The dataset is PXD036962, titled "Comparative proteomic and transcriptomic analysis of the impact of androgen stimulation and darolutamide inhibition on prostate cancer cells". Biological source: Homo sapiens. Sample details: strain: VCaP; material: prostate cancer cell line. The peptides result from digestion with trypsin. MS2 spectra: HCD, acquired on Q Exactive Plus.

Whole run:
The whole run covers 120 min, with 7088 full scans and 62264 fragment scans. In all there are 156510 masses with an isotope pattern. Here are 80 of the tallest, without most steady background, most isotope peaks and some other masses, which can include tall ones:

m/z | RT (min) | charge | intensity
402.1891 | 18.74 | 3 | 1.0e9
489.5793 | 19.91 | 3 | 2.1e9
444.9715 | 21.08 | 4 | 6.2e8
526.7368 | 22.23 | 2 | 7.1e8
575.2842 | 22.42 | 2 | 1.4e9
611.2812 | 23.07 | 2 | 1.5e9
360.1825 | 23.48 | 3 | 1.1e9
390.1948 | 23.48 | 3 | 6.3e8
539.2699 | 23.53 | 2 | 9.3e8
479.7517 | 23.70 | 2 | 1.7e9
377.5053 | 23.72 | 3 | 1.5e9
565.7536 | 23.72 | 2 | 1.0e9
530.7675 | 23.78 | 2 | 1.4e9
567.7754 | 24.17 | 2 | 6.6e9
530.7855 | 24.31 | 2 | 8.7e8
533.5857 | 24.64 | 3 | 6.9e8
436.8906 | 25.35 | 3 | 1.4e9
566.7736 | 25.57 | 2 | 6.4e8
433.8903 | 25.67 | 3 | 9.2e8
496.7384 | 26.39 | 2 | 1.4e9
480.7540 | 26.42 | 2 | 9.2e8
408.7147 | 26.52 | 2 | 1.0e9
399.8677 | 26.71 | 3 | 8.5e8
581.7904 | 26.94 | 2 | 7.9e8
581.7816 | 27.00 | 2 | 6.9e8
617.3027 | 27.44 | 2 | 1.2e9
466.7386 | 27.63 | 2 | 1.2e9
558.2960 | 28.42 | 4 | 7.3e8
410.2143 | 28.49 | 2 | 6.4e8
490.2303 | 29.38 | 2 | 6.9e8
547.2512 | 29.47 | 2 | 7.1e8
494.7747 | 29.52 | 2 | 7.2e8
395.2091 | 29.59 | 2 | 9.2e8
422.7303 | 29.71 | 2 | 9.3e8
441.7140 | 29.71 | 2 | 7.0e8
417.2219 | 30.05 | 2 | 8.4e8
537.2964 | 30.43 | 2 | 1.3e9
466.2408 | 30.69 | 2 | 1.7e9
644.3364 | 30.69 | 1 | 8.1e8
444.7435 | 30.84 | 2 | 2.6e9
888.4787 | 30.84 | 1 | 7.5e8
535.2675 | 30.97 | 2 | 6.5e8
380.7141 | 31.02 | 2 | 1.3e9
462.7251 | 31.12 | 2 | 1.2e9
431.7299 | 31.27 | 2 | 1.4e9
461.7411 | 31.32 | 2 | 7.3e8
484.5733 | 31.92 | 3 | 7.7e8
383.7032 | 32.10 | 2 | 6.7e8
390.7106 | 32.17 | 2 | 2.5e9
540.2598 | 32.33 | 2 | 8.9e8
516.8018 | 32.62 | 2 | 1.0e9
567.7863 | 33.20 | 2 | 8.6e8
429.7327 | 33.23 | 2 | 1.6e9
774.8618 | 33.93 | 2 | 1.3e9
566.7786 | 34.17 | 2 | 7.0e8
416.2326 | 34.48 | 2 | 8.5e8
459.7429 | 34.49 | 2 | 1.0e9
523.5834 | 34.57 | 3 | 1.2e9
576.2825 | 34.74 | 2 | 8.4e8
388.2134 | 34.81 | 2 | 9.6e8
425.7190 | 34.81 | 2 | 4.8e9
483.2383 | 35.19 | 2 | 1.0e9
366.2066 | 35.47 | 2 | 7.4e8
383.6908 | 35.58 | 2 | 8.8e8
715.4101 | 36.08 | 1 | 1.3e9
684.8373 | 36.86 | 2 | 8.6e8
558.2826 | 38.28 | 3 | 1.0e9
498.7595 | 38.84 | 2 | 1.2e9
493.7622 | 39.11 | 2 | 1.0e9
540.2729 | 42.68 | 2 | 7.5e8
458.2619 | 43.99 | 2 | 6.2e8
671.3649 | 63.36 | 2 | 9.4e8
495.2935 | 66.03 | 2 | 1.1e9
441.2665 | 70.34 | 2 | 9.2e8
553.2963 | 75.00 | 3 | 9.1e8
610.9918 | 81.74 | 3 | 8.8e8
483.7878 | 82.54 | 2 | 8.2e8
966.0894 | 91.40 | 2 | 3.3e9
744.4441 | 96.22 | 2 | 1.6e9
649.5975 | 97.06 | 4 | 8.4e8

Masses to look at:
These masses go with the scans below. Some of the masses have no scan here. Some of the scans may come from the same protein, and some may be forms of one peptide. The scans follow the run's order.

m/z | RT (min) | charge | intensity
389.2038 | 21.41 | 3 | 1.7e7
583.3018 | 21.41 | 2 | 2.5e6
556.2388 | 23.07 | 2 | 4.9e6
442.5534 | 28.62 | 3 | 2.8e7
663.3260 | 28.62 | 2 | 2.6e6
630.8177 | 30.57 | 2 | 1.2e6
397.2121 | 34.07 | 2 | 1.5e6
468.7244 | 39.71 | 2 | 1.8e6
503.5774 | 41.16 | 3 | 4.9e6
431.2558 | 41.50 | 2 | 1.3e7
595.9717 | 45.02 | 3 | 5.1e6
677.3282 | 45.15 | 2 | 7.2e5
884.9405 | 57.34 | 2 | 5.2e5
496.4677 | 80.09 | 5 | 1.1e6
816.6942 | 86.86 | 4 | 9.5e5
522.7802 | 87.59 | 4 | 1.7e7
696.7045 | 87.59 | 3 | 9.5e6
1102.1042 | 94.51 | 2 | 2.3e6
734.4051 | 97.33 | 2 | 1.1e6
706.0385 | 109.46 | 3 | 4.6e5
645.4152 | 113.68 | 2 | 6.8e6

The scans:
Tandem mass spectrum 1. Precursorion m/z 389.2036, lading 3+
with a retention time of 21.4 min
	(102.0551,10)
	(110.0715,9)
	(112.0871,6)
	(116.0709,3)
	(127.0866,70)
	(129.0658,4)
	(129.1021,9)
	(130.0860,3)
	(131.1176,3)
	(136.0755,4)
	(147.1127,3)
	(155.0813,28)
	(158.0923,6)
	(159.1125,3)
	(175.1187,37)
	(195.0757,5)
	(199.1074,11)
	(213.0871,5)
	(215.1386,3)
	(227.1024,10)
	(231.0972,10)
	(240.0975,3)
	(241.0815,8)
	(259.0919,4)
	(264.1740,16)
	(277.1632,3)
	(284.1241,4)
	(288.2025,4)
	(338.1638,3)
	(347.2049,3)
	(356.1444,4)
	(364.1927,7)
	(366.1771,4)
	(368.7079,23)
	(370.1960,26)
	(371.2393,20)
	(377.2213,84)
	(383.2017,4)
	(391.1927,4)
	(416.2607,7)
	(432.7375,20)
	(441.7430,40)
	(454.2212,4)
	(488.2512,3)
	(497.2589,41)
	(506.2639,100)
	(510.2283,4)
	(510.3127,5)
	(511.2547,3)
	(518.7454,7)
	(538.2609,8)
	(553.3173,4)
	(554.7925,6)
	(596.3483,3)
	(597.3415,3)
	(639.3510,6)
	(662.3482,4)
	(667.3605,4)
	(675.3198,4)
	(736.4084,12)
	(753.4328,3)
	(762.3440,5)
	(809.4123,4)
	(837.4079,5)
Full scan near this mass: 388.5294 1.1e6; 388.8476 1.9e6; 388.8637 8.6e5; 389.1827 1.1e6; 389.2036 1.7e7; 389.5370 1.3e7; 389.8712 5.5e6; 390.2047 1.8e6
Shortlist: {"GPEEPERPVR": "99%"}
Assignments:
y1 175.1187
y3 371.2393
y4 2+ 264.1740
y6 753.4328
y6 2+ 377.2213
y7 2+ 441.7430
y8 2+ 506.2639
y9 2+ 554.7925
y9 3+ 370.1960
b2 155.0813
b3 284.1241
y1-NH3 158.0923
y4-NH3 510.3127
y5-NH3 639.3510
y6-NH3 736.4084
y6-NH3 2+ 368.7079
y7-H2O 2+ 432.7375
y8-H2O 2+ 497.2589
a2 127.0866
precursor-H2O 3+ 383.2017
int(PE-CO) 199.1074
int(PE) 227.1024
int(EE-CO) 231.0972
int(EE-H2O) 241.0815
int(EE) 259.0919
int(PEE) 356.1444
immonium E 102.0551
immonium R-NH3 112.0871

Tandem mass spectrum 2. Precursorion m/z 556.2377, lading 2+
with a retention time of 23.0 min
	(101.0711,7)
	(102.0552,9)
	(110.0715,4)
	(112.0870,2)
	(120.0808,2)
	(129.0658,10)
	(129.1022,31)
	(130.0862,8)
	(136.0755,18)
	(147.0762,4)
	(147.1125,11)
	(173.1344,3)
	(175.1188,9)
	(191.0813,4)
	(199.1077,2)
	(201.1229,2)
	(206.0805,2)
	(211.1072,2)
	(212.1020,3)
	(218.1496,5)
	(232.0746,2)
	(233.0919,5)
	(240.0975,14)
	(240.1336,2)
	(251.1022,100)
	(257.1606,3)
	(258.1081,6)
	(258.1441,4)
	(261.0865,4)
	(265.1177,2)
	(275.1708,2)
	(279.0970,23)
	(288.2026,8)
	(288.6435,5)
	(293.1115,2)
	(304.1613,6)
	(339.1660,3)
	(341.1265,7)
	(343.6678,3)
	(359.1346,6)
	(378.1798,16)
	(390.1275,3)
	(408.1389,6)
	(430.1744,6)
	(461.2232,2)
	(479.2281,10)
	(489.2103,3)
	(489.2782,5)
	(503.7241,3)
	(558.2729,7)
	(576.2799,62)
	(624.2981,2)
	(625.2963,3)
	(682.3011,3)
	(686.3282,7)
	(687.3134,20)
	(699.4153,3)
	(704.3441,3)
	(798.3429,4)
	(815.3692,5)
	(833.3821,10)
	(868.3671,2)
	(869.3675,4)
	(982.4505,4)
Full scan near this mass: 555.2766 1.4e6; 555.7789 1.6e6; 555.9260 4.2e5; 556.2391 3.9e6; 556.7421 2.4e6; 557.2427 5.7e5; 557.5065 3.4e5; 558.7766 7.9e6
Shortlist: {"DYEQPTC[Carbamidomethyl]AK": "99%"}
Assignments:
y1 147.1125
y2 218.1496
y3 378.1798
y4 479.2281
y5 576.2799
y5 2+ 288.6435
y6 704.3441
y7 833.3821
b2 279.0970
b3 408.1389
y1-H2O 129.1022
y1-NH3 130.0862
y2-NH3 201.1229
y5-H2O 558.2729
y6-H2O 686.3282
y6-NH3 687.3134
y6-H2O 2+ 343.6678
y7-H2O 815.3692
b2-H2O 261.0865
b3-H2O 390.1275
a2 251.1022
int(PT) 199.1077
int(C[Carbamidomethyl]A) 232.0746
int(EQ-H2O) 240.0975
int(EQ) 258.1081
int(YE-CO) 265.1177
int(YE) 293.1115
int(PTC[Carbamidomethyl]-H2O) 341.1265
int(PTC[Carbamidomethyl]) 359.1346
int(PTC[Carbamidomethyl]A) 430.1744
immonium Q 101.0711
immonium E 102.0552
immonium Y 136.0755

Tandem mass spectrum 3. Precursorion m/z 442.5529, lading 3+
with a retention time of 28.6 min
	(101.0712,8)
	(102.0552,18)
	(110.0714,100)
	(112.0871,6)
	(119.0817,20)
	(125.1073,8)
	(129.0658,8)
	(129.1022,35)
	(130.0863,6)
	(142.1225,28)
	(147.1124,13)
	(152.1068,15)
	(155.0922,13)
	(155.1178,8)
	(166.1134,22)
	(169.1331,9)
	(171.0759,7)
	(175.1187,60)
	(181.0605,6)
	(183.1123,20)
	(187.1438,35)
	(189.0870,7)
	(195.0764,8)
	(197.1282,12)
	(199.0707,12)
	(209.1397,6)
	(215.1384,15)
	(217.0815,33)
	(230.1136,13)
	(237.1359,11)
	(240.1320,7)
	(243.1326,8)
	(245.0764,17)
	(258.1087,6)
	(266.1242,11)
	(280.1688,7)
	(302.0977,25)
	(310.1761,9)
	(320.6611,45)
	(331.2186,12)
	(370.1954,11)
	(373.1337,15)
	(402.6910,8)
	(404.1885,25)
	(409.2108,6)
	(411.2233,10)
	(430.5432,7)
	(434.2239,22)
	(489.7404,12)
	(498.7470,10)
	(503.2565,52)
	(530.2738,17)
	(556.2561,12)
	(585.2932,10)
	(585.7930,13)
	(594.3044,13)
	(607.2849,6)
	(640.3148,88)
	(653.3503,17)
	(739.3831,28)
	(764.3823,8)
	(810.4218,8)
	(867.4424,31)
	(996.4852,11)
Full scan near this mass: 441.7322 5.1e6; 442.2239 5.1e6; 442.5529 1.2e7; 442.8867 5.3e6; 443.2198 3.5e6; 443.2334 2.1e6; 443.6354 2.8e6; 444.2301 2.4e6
Shortlist: {"LTDEGAVHVNDR": "99%"}
Assignments:
y1 175.1187
y3 404.1885
y4 503.2565
y5 640.3148
y5 2+ 320.6611
y6 739.3831
y6 2+ 370.1954
y7 810.4218
y8 867.4424
y8 2+ 434.2239
y9 996.4852
y9 2+ 498.7470
y10 2+ 556.2561
b2 215.1384
y9-H2O 2+ 489.7404
b2-H2O 197.1282
a2 187.1438
int(GA-CO) 101.0712
int(GA) 129.0658
int(TD-CO) 189.0870
int(TD-H2O) 199.0707
int(VH-CO) 209.1397
int(TD) 217.0815
int(VH) 237.1359
int(DE) 245.0764
int(EGA) 258.1087
int(DEG) 302.0977
int(DEGA) 373.1337
immonium E 102.0552
immonium H 110.0714
immonium R-NH3 112.0871

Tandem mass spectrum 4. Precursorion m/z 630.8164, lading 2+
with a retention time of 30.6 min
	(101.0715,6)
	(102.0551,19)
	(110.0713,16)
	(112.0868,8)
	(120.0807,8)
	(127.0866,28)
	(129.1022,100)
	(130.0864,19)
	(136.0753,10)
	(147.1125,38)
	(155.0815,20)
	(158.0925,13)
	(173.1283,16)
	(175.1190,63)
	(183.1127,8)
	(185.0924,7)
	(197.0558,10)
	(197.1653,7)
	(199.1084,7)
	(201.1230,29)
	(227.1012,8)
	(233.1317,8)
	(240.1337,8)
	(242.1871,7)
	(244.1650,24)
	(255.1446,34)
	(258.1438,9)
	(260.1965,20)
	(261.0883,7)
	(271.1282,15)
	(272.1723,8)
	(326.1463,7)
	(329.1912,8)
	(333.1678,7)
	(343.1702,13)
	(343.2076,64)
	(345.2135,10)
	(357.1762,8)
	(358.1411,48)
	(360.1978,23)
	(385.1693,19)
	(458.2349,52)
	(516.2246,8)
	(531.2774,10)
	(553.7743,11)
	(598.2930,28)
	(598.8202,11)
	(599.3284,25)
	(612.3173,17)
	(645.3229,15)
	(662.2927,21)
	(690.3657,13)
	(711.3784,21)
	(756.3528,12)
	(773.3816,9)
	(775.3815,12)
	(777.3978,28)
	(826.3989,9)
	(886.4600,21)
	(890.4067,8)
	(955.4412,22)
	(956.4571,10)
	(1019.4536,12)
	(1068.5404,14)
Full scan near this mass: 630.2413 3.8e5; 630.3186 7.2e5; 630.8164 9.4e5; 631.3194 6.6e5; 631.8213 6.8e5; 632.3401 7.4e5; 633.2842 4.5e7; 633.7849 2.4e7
Shortlist: {"KLEDLPENM[Oxidation]R": "90%"}
Assignments:
y1 175.1190
y5 662.2927
y6 775.3815
y7 890.4067
y8 1019.4536
b2 242.1871
y1-NH3 158.0925
y5-CH4SO 598.2930
y6-CH4SO 711.3784
y9-CH4SO 1068.5404
precursor-CH4SO 2+ 598.8202
immonium E 102.0551
immonium R-NH3 112.0868

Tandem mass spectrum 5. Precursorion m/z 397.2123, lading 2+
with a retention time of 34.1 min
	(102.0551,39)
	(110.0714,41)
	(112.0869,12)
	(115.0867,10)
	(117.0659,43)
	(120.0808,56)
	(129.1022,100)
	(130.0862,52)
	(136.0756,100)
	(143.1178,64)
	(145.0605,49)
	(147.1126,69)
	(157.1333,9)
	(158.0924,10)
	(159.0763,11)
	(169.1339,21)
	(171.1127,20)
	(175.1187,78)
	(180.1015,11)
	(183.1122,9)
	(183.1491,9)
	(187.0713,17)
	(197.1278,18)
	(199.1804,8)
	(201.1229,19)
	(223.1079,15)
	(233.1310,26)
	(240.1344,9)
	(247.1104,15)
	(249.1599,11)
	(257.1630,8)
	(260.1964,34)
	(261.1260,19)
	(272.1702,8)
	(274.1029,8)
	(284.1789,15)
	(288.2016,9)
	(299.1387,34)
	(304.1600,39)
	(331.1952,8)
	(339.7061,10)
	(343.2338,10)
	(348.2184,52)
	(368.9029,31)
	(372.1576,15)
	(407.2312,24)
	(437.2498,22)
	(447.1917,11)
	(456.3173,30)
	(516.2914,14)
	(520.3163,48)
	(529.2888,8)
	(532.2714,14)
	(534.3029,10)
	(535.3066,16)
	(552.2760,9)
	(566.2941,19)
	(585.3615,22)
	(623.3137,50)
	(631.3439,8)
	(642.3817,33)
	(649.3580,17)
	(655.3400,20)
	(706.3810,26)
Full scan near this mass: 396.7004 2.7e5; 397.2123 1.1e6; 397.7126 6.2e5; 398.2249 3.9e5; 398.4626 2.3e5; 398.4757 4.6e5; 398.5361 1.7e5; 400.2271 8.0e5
Shortlist: {"SGELM[Oxidation]IK": "99%"}
Assignments:
y1 147.1126
y2 260.1964
y3 407.2312
y4 520.3163
y5 649.3580
y6 706.3810
b2 145.0605
b3 274.1029
y1-H2O 129.1022
y1-NH3 130.0862
y3-CH4SO 343.2338
y4-CH4SO 456.3173
y5-CH4SO 585.3615
y5-H2O 631.3439
y6-CH4SO 642.3817
a2 117.0659
int(GELM[Oxidation]) 447.1917
immonium E 102.0551

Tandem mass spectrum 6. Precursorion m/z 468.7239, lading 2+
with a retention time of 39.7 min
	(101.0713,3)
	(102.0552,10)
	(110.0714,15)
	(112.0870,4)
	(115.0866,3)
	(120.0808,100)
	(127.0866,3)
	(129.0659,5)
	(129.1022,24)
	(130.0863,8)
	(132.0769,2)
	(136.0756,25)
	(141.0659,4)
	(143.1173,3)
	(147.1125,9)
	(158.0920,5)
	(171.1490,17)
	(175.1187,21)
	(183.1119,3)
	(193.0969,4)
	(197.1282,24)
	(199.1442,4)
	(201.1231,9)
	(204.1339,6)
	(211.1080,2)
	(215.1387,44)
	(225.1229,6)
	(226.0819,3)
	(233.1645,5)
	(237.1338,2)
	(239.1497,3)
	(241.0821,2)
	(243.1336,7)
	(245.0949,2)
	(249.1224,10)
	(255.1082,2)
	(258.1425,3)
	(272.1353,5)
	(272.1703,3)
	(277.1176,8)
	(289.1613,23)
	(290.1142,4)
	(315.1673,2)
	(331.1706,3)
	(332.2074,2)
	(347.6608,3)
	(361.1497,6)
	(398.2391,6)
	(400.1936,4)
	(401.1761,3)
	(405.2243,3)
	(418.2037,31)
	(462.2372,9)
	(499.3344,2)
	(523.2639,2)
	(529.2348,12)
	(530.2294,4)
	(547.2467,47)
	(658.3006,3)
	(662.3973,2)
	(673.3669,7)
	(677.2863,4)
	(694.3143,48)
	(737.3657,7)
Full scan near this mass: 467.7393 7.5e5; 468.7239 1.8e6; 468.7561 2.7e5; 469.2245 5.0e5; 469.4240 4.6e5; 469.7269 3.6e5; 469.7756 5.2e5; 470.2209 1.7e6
Shortlist: {"ELFEENR": "99%"}
Assignments:
y1 175.1187
y2 289.1613
y3 418.2037
y4 547.2467
y5 694.3143
y5 2+ 347.6608
b2 243.1336
y1-NH3 158.0920
y2-NH3 272.1353
y3-H2O 400.1936
y3-NH3 401.1761
y4-H2O 529.2348
y5-NH3 677.2863
b2-H2O 225.1229
a1 102.0552
a2 215.1387
int(FE-CO) 249.1224
int(FE) 277.1176
immonium R-NH3 112.0870
immonium F 120.0808

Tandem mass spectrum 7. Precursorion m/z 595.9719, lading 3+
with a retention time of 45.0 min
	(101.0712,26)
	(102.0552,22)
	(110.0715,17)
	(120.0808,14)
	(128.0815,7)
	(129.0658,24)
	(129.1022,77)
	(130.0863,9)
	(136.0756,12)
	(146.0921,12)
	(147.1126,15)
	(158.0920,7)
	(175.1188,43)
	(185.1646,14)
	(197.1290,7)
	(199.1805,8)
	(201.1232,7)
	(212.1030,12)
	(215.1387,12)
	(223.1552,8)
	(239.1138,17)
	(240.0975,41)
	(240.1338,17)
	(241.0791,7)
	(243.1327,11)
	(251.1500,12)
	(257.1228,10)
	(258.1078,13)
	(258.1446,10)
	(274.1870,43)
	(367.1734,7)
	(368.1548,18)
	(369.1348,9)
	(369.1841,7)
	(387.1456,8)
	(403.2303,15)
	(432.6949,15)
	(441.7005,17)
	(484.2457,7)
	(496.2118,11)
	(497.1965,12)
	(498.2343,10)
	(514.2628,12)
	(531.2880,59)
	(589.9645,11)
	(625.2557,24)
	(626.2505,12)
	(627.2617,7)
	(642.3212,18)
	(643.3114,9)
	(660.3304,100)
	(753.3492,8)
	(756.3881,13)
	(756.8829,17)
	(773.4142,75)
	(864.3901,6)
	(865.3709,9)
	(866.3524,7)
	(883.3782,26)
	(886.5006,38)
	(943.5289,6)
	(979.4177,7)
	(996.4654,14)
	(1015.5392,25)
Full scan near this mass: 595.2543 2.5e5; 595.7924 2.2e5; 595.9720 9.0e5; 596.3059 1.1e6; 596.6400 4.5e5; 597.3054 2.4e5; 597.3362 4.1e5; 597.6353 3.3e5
Shortlist: {"QQQEEKELLEQEVR": "99%"}
Assignments:
y1 175.1188
y2 274.1870
y3 403.2303
y4 531.2880
y5 660.3304
y6 773.4142
y7 886.5006
y8 1015.5392
b2 257.1228
y1-NH3 158.0920
y4-NH3 514.2628
y5-H2O 642.3212
y6-NH3 756.3881
y12-NH3 2+ 756.8829
b2-H2O 239.1138
b2-NH3 240.0975
b3-H2O 367.1734
b3-NH3 368.1548
b4-H2O 496.2118
b4-NH3 497.1965
b5-H2O 625.2557
b6-H2O 753.3492
b7-NH3 883.3782
b7-H2O 2+ 441.7005
b8-NH3 996.4654
a1 101.0712
precursor-H2O 3+ 589.9645
int(EL-CO) 215.1387
int(EK-H2O) 240.1338
int(EL) 243.1327
int(QE) 258.1078
int(EK) 258.1446
immonium E 102.0552

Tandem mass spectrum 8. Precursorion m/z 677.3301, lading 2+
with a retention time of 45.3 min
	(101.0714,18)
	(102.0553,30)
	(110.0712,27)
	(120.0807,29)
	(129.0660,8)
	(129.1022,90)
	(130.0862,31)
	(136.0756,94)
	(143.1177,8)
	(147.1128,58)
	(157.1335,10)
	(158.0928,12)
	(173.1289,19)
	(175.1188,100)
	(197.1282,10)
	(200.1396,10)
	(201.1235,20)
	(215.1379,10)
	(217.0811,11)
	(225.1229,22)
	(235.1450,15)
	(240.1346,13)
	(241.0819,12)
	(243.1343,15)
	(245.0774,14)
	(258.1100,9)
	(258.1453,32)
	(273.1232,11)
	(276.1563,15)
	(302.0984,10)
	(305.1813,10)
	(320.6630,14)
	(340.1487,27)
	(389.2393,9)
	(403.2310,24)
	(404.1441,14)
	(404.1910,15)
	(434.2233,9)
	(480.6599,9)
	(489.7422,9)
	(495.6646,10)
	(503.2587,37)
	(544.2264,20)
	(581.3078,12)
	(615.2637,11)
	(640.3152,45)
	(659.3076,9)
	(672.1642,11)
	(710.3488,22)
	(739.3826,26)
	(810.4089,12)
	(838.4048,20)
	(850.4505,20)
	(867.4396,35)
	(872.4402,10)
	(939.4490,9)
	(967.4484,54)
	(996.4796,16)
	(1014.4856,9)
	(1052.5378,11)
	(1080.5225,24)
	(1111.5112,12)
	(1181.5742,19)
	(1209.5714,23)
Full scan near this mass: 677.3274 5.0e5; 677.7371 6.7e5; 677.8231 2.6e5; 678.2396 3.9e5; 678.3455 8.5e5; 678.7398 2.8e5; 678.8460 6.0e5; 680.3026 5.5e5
Compared with scan 3, the neutral mass is about 28.01 Da heavier. Shared peaks include that scan's y3, y4, y5, y6, y7, y8, y8 2+ and y9.
Shortlist: {"[Formyl]-LTDEGAVHVNDR": "90%"}
Assignments:
y1 175.1188
y3 404.1910
y4 503.2587
y5 640.3152
y6 739.3826
y7 810.4089
y8 867.4396
y8 2+ 434.2233
y9 996.4796
y10 1111.5112
b2 243.1343
b5 544.2264
b6 615.2637
y1-NH3 158.0928
y2-NH3 273.1232
y9-H2O 2+ 489.7422
b2-H2O 225.1229
b3-H2O 340.1487
a2 215.1379
int(EGA) 258.1100
int(DEG) 302.0984
immonium E 102.0553
immonium H 110.0712

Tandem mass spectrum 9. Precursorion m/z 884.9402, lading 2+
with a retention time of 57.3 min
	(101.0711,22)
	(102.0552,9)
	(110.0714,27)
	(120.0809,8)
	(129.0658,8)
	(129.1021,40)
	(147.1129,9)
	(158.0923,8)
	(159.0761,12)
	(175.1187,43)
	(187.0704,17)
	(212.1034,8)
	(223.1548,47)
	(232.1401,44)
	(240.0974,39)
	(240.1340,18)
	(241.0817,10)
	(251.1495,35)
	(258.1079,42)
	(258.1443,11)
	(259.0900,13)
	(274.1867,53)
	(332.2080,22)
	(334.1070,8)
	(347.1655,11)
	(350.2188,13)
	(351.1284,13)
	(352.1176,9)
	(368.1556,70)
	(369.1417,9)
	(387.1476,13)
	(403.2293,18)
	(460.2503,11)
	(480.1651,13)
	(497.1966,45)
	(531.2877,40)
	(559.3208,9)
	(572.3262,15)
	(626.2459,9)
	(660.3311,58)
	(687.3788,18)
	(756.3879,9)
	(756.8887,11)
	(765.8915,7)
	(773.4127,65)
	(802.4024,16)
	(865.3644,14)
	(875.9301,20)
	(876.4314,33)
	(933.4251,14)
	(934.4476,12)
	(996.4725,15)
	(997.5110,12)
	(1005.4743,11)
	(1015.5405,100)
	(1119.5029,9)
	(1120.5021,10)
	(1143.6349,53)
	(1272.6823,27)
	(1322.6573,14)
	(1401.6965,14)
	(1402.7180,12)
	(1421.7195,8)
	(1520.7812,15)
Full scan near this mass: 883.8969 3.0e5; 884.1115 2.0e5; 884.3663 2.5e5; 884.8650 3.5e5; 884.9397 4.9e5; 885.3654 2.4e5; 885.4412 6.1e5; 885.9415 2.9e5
Against scan 7, the neutral mass is about 17.03 Da lighter. Shared peaks include that scan's y1, y2, y3, y4, y5, y6 and y8. Shifted by that mass: scan 7's b2 to 240.0974.
Shortlist: {"[Gln->pyro-Glu]-QQQEEKELLEQEVR": "99%"}
Assignments:
y1 175.1187
y2 274.1867
y3 403.2293
y4 531.2877
y5 660.3311
y6 773.4127
y8 1015.5405
y9 1143.6349
y9 2+ 572.3262
y10 1272.6823
b2 240.0974
b3 368.1556
b4 497.1966
b5 626.2459
y1-NH3 158.0923
y6-NH3 756.3879
b3-NH3 351.1284
b7-H2O 865.3644
a2 212.1034
precursor-H2O 2+ 875.9301
precursor-NH3 2+ 876.4314
int(EK-H2O) 240.1340
int(EE-H2O) 241.0817
int(QE) 258.1079
int(EK) 258.1443
int(EE) 259.0900
int(QEE-H2O) 369.1417
int(QEE) 387.1476
immonium Q 101.0711
immonium E 102.0552
Likely co-fragmented peptide: DAEDAM[Oxidation]DAMDGAVLDGR, 2+, precursor 884.36. Ions: b2 187.0704, y2 232.1401, y3 347.1655, y4 460.2503, y5 559.3208, y7 687.3788, y8 802.4024, y11 1119.5029

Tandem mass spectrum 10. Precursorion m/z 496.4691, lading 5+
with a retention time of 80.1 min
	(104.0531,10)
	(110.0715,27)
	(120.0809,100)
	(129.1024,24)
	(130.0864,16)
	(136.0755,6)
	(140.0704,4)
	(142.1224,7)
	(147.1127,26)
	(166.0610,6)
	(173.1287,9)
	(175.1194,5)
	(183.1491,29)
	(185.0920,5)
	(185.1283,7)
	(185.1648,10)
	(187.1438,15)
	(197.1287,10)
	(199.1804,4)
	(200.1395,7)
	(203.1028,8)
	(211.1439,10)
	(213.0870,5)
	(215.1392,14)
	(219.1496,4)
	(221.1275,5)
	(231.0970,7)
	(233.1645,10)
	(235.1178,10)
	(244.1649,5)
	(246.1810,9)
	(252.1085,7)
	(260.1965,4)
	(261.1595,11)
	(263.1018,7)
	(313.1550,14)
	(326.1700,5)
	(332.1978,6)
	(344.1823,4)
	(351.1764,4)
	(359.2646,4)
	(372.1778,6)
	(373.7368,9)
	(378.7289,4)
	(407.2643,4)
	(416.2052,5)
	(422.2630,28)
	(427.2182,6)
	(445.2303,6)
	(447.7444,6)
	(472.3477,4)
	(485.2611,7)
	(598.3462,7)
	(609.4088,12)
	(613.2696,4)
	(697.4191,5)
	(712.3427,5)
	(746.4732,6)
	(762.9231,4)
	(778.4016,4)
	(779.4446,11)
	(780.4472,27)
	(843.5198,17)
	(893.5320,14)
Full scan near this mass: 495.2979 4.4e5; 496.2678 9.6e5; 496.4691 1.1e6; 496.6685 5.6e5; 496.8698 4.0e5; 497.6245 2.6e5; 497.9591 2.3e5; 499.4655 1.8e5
Shortlist: {"LTETFDFVHNVMSIPHHIIVK as its M+1 isotope": "98%"}
Assignments:
y1 147.1127
y2 246.1810
y3 359.2646
y4 472.3477
y5 609.4088
y6 746.4732
y6 2+ 373.7368
y7 843.5198
y7 2+ 422.2630
y13 2+ 762.9231
b2 215.1392
b3 344.1823
b4 445.2303
y1-H2O 129.1024
y1-NH3 130.0864
b2-H2O 197.1287
b3-H2O 326.1700
b4-H2O 427.2182
a2 187.1438
int(IP-CO) 183.1491
int(TE-CO) 203.1028
int(IP) 211.1439
int(TE-H2O) 213.0870
int(TE) 231.0970
int(PH) 235.1178
int(HN) 252.1085
int(FD) 263.1018
int(VHN) 351.1764
int(PHH) 372.1778
int(IPHH) 485.2611
int(PHHII) 598.3462
int(PHHIIV) 697.4191
immonium M 104.0531
immonium H 110.0715
immonium F 120.0809

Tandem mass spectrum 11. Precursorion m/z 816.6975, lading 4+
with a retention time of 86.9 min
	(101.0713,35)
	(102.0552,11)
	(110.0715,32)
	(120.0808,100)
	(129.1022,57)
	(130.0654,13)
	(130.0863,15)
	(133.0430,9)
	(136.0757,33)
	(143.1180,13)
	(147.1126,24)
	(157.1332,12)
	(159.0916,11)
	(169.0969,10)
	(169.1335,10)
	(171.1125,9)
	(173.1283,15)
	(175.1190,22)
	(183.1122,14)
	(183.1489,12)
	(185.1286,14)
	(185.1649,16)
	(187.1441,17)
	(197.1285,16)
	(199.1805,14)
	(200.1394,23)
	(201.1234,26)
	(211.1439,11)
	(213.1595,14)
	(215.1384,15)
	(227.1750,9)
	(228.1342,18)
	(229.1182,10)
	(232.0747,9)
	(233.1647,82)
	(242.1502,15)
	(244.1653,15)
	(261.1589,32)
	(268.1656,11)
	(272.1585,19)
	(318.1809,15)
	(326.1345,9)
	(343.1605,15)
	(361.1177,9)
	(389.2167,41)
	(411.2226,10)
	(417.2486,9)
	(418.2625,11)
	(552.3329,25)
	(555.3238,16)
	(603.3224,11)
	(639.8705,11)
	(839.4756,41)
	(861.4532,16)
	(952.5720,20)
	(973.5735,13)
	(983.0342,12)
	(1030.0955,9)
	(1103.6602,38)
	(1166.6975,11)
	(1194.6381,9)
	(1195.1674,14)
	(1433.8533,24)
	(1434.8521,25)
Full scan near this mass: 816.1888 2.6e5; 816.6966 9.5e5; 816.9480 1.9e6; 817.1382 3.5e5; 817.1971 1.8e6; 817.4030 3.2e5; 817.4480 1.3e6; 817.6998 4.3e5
Shortlist: {"FIQVDIC[Carbamidomethyl]AEELGNNVKPAVTLLGNIHAVTK": "90%"}
Assignments:
y1 147.1126
y4 418.2625
y5 555.3238
y8 839.4756
y9 952.5720
y11 1166.6975
y14 1433.8533
y19 2+ 973.5735
y20 2+ 1030.0955
b2 261.1589
b3 389.2167
b5 603.3224
y1-H2O 129.1022
y1-NH3 130.0863
y4-NH3 2+ 201.1234
a2 233.1647
int(LG-CO) 143.1180
int(PA) 169.0969
int(LG) 171.1125
int(TL-CO) 187.1441
int(TL-H2O) 197.1285
int(LL-CO) 199.1805
int(QV-CO) 200.1394
int(TL) 215.1384
int(LL) 227.1750
int(QV) 228.1342
int(DI) 229.1182
int(C[Carbamidomethyl]A) 232.0747
int(IQ) 242.1502
int(PAV) 268.1656
int(AVT) 272.1585
int(QVD) 343.1605
int(C[Carbamidomethyl]AE) 361.1177
immonium Q 101.0713
immonium E 102.0552
immonium H 110.0715
immonium F 120.0808
immonium C(cam) 133.0430
y14 isotope 1434.8521

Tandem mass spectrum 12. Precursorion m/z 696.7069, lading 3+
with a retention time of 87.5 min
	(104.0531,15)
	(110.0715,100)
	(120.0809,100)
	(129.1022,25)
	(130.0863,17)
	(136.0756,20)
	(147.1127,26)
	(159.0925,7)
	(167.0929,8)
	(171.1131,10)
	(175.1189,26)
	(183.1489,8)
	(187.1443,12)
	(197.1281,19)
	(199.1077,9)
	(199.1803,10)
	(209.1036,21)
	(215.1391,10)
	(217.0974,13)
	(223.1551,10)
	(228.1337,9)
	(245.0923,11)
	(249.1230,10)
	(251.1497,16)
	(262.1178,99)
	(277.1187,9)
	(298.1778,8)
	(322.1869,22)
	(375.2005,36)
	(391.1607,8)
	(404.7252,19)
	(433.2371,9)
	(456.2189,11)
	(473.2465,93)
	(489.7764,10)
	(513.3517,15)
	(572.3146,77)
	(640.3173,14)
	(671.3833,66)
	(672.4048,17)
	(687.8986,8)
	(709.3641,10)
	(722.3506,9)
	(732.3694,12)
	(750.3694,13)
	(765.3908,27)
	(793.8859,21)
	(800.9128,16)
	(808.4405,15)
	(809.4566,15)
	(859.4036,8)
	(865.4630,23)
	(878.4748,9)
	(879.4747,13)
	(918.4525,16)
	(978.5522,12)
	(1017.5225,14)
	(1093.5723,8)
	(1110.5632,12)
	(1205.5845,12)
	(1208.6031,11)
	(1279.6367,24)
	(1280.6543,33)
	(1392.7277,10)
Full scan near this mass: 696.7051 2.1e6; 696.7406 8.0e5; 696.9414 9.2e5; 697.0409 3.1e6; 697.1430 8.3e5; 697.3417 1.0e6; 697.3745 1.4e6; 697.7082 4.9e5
Shortlist: {"FNLLAHLADDLGHVVPNSR": "99%"}
Assignments:
y1 175.1189
y4 473.2465
y5 572.3146
y6 671.3833
y7 808.4405
y7 2+ 404.7252
y8 865.4630
y8 2+ 433.2371
y9 978.5522
y9 2+ 489.7764
y10 1093.5723
y11 1208.6031
y12 1279.6367
y12 2+ 640.3173
y13 1392.7277
y14 2+ 765.3908
y15 2+ 800.9128
b2 262.1178
b3 375.2005
b7 809.4566
b10 1110.5632
b12 1280.6543
b13 2+ 709.3641
y4-NH3 456.2189
b2-NH3 245.0923
int(LG) 171.1131
int(VP) 197.1281
int(AH) 209.1036
int(HL-CO) 223.1551
int(NL) 228.1337
int(HL) 251.1497
int(LAH) 322.1869
immonium H 110.0715
immonium F 120.0809

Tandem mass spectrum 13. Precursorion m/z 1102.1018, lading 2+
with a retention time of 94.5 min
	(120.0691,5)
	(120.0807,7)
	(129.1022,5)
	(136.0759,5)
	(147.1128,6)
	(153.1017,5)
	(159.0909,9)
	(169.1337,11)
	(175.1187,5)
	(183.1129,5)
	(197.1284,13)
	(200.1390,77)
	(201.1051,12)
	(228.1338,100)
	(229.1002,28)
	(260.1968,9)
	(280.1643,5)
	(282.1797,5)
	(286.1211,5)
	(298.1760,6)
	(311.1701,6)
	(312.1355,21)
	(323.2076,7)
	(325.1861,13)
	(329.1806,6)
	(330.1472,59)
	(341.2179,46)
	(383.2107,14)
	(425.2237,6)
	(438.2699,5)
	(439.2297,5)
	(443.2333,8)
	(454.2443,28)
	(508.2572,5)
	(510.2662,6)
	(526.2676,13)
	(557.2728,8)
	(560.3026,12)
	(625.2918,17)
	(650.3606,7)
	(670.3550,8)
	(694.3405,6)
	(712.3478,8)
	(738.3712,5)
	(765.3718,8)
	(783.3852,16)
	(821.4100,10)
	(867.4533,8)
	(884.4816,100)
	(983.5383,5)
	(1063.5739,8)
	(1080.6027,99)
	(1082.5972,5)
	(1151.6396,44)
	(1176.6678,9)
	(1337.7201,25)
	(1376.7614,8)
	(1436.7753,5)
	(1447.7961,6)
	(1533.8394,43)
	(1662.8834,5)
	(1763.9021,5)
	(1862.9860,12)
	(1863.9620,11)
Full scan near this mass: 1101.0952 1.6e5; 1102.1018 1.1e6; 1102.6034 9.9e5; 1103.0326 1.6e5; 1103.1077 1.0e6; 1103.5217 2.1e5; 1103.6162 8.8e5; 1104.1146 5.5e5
Shortlist: {"NILPMTPVWAPVPNLNADLK": "99%"}
Assignments:
y1 147.1128
y2 260.1968
y5 560.3026
y8 884.4816
y10 1080.6027
y11 1151.6396
y12 1337.7201
y13 1436.7753
y14 1533.8394
y17 1862.9860
b2 228.1338
b3 341.2179
b4 438.2699
b6 670.3550
y1-H2O 129.1022
y8-NH3 867.4533
y10-NH3 1063.5739
b3-H2O 323.2076
a2 200.1390
int(PV-CO) 169.1337
int(PV) 197.1284
int(PM-CO) 201.1051
int(PM) 229.1002
int(TPV-H2O) 280.1643
int(TPV) 298.1760
int(VPN) 311.1701
int(PMT-H2O) 312.1355
int(PNL) 325.1861
int(PMT) 330.1472
int(PNLN) 439.2297
int(LPMT) 443.2333
int(PVWA) 454.2443
int(PNLNA) 510.2662
int(PMTPV) 526.2676
int(PNLNAD) 625.2918
int(PVWAPV) 650.3606
int(PMTPVW) 712.3478
immonium W 159.0909

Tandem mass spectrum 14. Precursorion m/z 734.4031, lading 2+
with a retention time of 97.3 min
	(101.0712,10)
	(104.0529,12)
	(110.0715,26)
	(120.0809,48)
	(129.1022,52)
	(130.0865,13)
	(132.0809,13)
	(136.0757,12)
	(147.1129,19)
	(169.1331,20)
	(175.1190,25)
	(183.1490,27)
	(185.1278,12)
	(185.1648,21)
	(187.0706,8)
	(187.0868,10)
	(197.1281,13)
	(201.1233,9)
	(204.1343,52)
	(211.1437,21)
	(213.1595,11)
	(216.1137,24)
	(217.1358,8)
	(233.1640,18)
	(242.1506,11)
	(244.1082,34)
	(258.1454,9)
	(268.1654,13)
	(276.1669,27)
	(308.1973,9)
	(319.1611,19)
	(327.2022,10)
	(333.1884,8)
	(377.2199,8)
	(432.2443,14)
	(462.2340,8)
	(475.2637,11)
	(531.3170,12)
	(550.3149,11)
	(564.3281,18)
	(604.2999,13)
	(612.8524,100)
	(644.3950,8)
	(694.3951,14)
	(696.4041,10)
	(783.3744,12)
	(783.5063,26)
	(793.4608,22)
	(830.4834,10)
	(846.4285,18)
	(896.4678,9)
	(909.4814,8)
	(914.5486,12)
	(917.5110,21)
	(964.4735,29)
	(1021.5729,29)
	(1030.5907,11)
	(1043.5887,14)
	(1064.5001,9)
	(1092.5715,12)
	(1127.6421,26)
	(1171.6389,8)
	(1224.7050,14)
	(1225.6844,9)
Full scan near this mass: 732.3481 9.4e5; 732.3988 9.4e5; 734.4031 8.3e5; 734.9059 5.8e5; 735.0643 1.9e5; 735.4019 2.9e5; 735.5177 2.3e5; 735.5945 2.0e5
Shortlist: {"GWPPLSWLVIDGK": "99%"}
Assignments:
y1 147.1129
y2 204.1343
y3 319.1611
y4 432.2443
y5 531.3170
y6 644.3950
y7 830.4834
y8 917.5110
y9 1030.5907
y10 1127.6421
y10 2+ 564.3281
y11 1224.7050
y11 2+ 612.8524
b2 244.1082
y1-H2O 129.1022
y1-NH3 130.0865
a2 216.1137
int(PPL) 308.1973
int(PPLSWL) 694.3951
int(PLSWLV) 696.4041

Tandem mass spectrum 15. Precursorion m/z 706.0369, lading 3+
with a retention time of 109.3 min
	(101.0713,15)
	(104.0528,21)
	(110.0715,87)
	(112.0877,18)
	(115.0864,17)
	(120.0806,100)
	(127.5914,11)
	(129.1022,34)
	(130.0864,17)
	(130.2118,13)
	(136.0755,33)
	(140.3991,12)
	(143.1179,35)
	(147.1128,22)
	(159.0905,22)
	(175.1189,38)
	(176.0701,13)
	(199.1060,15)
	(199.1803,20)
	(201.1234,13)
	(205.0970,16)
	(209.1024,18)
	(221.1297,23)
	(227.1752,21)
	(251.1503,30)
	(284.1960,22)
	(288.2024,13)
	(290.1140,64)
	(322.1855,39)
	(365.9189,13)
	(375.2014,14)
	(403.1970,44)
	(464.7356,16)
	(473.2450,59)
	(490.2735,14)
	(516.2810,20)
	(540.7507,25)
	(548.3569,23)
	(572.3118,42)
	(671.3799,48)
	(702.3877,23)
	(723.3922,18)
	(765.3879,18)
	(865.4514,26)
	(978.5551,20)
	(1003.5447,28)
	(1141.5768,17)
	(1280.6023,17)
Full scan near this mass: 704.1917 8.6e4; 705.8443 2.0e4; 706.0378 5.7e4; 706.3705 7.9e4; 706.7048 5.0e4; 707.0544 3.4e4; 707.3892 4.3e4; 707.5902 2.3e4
Relative to scan 12, this peptide measures about 27.99 Da heavier. The peaks in common include scan 12's y1, y4, y5, y6, y8, y9 and y14 2+. Shifted by that mass: scan 12's b2 to 290.1140, b3 to 403.1970.
Shortlist: {"[Formyl]-FNLLAHLADDLGHVVPNSR": "90%"}
Assignments:
y1 175.1189
y4 473.2450
y5 572.3118
y6 671.3799
y8 865.4514
y9 978.5551
y14 2+ 765.3879
b1 176.0701
b2 290.1140
b3 403.1970
b4 516.2810
a3 375.2014
int(LL-CO) 199.1803
int(AH) 209.1024
int(LL) 227.1752
int(HL) 251.1503
int(LAH) 322.1855
immonium H 110.0715
immonium R-NH3 112.0877
immonium F 120.0806

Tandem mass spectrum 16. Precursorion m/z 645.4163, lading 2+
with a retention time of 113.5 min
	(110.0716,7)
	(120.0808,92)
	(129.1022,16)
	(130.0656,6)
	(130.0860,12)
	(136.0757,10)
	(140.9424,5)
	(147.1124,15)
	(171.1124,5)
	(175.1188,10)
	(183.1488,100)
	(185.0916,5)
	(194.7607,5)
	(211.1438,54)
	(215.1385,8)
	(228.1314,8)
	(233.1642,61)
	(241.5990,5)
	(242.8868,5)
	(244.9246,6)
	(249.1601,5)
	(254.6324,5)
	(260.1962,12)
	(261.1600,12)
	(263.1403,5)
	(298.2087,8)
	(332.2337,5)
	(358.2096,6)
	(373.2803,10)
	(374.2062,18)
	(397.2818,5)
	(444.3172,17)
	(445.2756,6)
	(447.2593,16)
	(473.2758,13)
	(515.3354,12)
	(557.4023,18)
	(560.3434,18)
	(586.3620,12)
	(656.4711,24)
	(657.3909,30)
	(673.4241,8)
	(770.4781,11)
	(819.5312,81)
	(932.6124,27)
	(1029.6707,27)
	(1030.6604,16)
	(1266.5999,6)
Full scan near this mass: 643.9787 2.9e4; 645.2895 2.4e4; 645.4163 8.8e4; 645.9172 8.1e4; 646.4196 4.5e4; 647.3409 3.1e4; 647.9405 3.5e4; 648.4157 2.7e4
Shortlist: {"LFPLYVLALLK": "99%"}
Assignments:
y1 147.1124
y2 260.1962
y3 373.2803
y4 444.3172
y5 557.4023
y6 656.4711
y7 819.5312
y8 932.6124
y9 1029.6707
y9 2+ 515.3354
b2 261.1600
b3 358.2096
y1-H2O 129.1022
y1-NH3 130.0860
a2 233.1642
int(PL-CO) 183.1488
int(PL) 211.1438
int(YV) 263.1403
int(PLY) 374.2062
int(VLAL) 397.2818
int(YVLA) 447.2593
int(PLYV) 473.2758
int(PLYVL) 586.3620
int(PLYVLA) 657.3909
immonium F 120.0808
immonium Y 136.0757

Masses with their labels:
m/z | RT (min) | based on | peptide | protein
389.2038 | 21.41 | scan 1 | GPEEPERPVR | TASOR
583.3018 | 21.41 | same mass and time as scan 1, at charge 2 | GPEEPERPVR | TASOR
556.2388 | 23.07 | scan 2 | DYEQPTC[Carbamidomethyl]AK | TASOR
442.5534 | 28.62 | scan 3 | LTDEGAVHVNDR | SEC24B
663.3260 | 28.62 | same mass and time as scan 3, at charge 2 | LTDEGAVHVNDR | SEC24B
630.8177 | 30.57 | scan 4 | KLEDLPENM[Oxidation]R | TASOR
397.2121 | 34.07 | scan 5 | SGELM[Oxidation]IK | FYCO1
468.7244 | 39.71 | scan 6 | ELFEENR | TASOR
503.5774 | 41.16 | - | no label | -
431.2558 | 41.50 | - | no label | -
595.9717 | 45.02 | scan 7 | QQQEEKELLEQEVR | FYCO1
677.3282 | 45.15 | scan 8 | [Formyl]-LTDEGAVHVNDR | SEC24B
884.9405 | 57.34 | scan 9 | [Gln->pyro-Glu]-QQQEEKELLEQEVR | FYCO1
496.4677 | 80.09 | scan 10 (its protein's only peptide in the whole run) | LTETFDFVHNVMSIPHHIIVK as its M+1 isotope | MTERF3 (rests on one peptide)
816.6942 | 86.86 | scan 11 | FIQVDIC[Carbamidomethyl]AEELGNNVKPAVTLLGNIHAVTK | HACL1
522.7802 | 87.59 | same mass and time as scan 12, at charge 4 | FNLLAHLADDLGHVVPNSR | MRPL50
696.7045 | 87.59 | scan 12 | FNLLAHLADDLGHVVPNSR | MRPL50
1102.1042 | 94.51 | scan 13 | NILPMTPVWAPVPNLNADLK | SEC24B
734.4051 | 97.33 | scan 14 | GWPPLSWLVIDGK | DIP2A
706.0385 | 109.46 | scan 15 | [Formyl]-FNLLAHLADDLGHVVPNSR | MRPL50
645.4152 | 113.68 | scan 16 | LFPLYVLALLK | SEC24B

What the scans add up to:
- Scans 1, 2, 4 and 6: 4 peptides of Protein TASOR (TASOR, Q9UK61). These scans cover residues 88-97, 621-627, 713-722 and 824-832 of its 1670 residues.
- Scans 3, 8, 13 and 16: 3 peptides of Protein transport protein Sec24B (SEC24B, O95487). These scans cover residues 532-551, 1073-1083 and 1127-1138 of its 1268 residues.
- Scans 5, 7 and 9: 2 peptides of FYVE and coiled-coil domain-containing protein 1 (FYCO1, Q9BQS8). These scans cover residues 496-509 and 1343-1349 of its 1478 residues.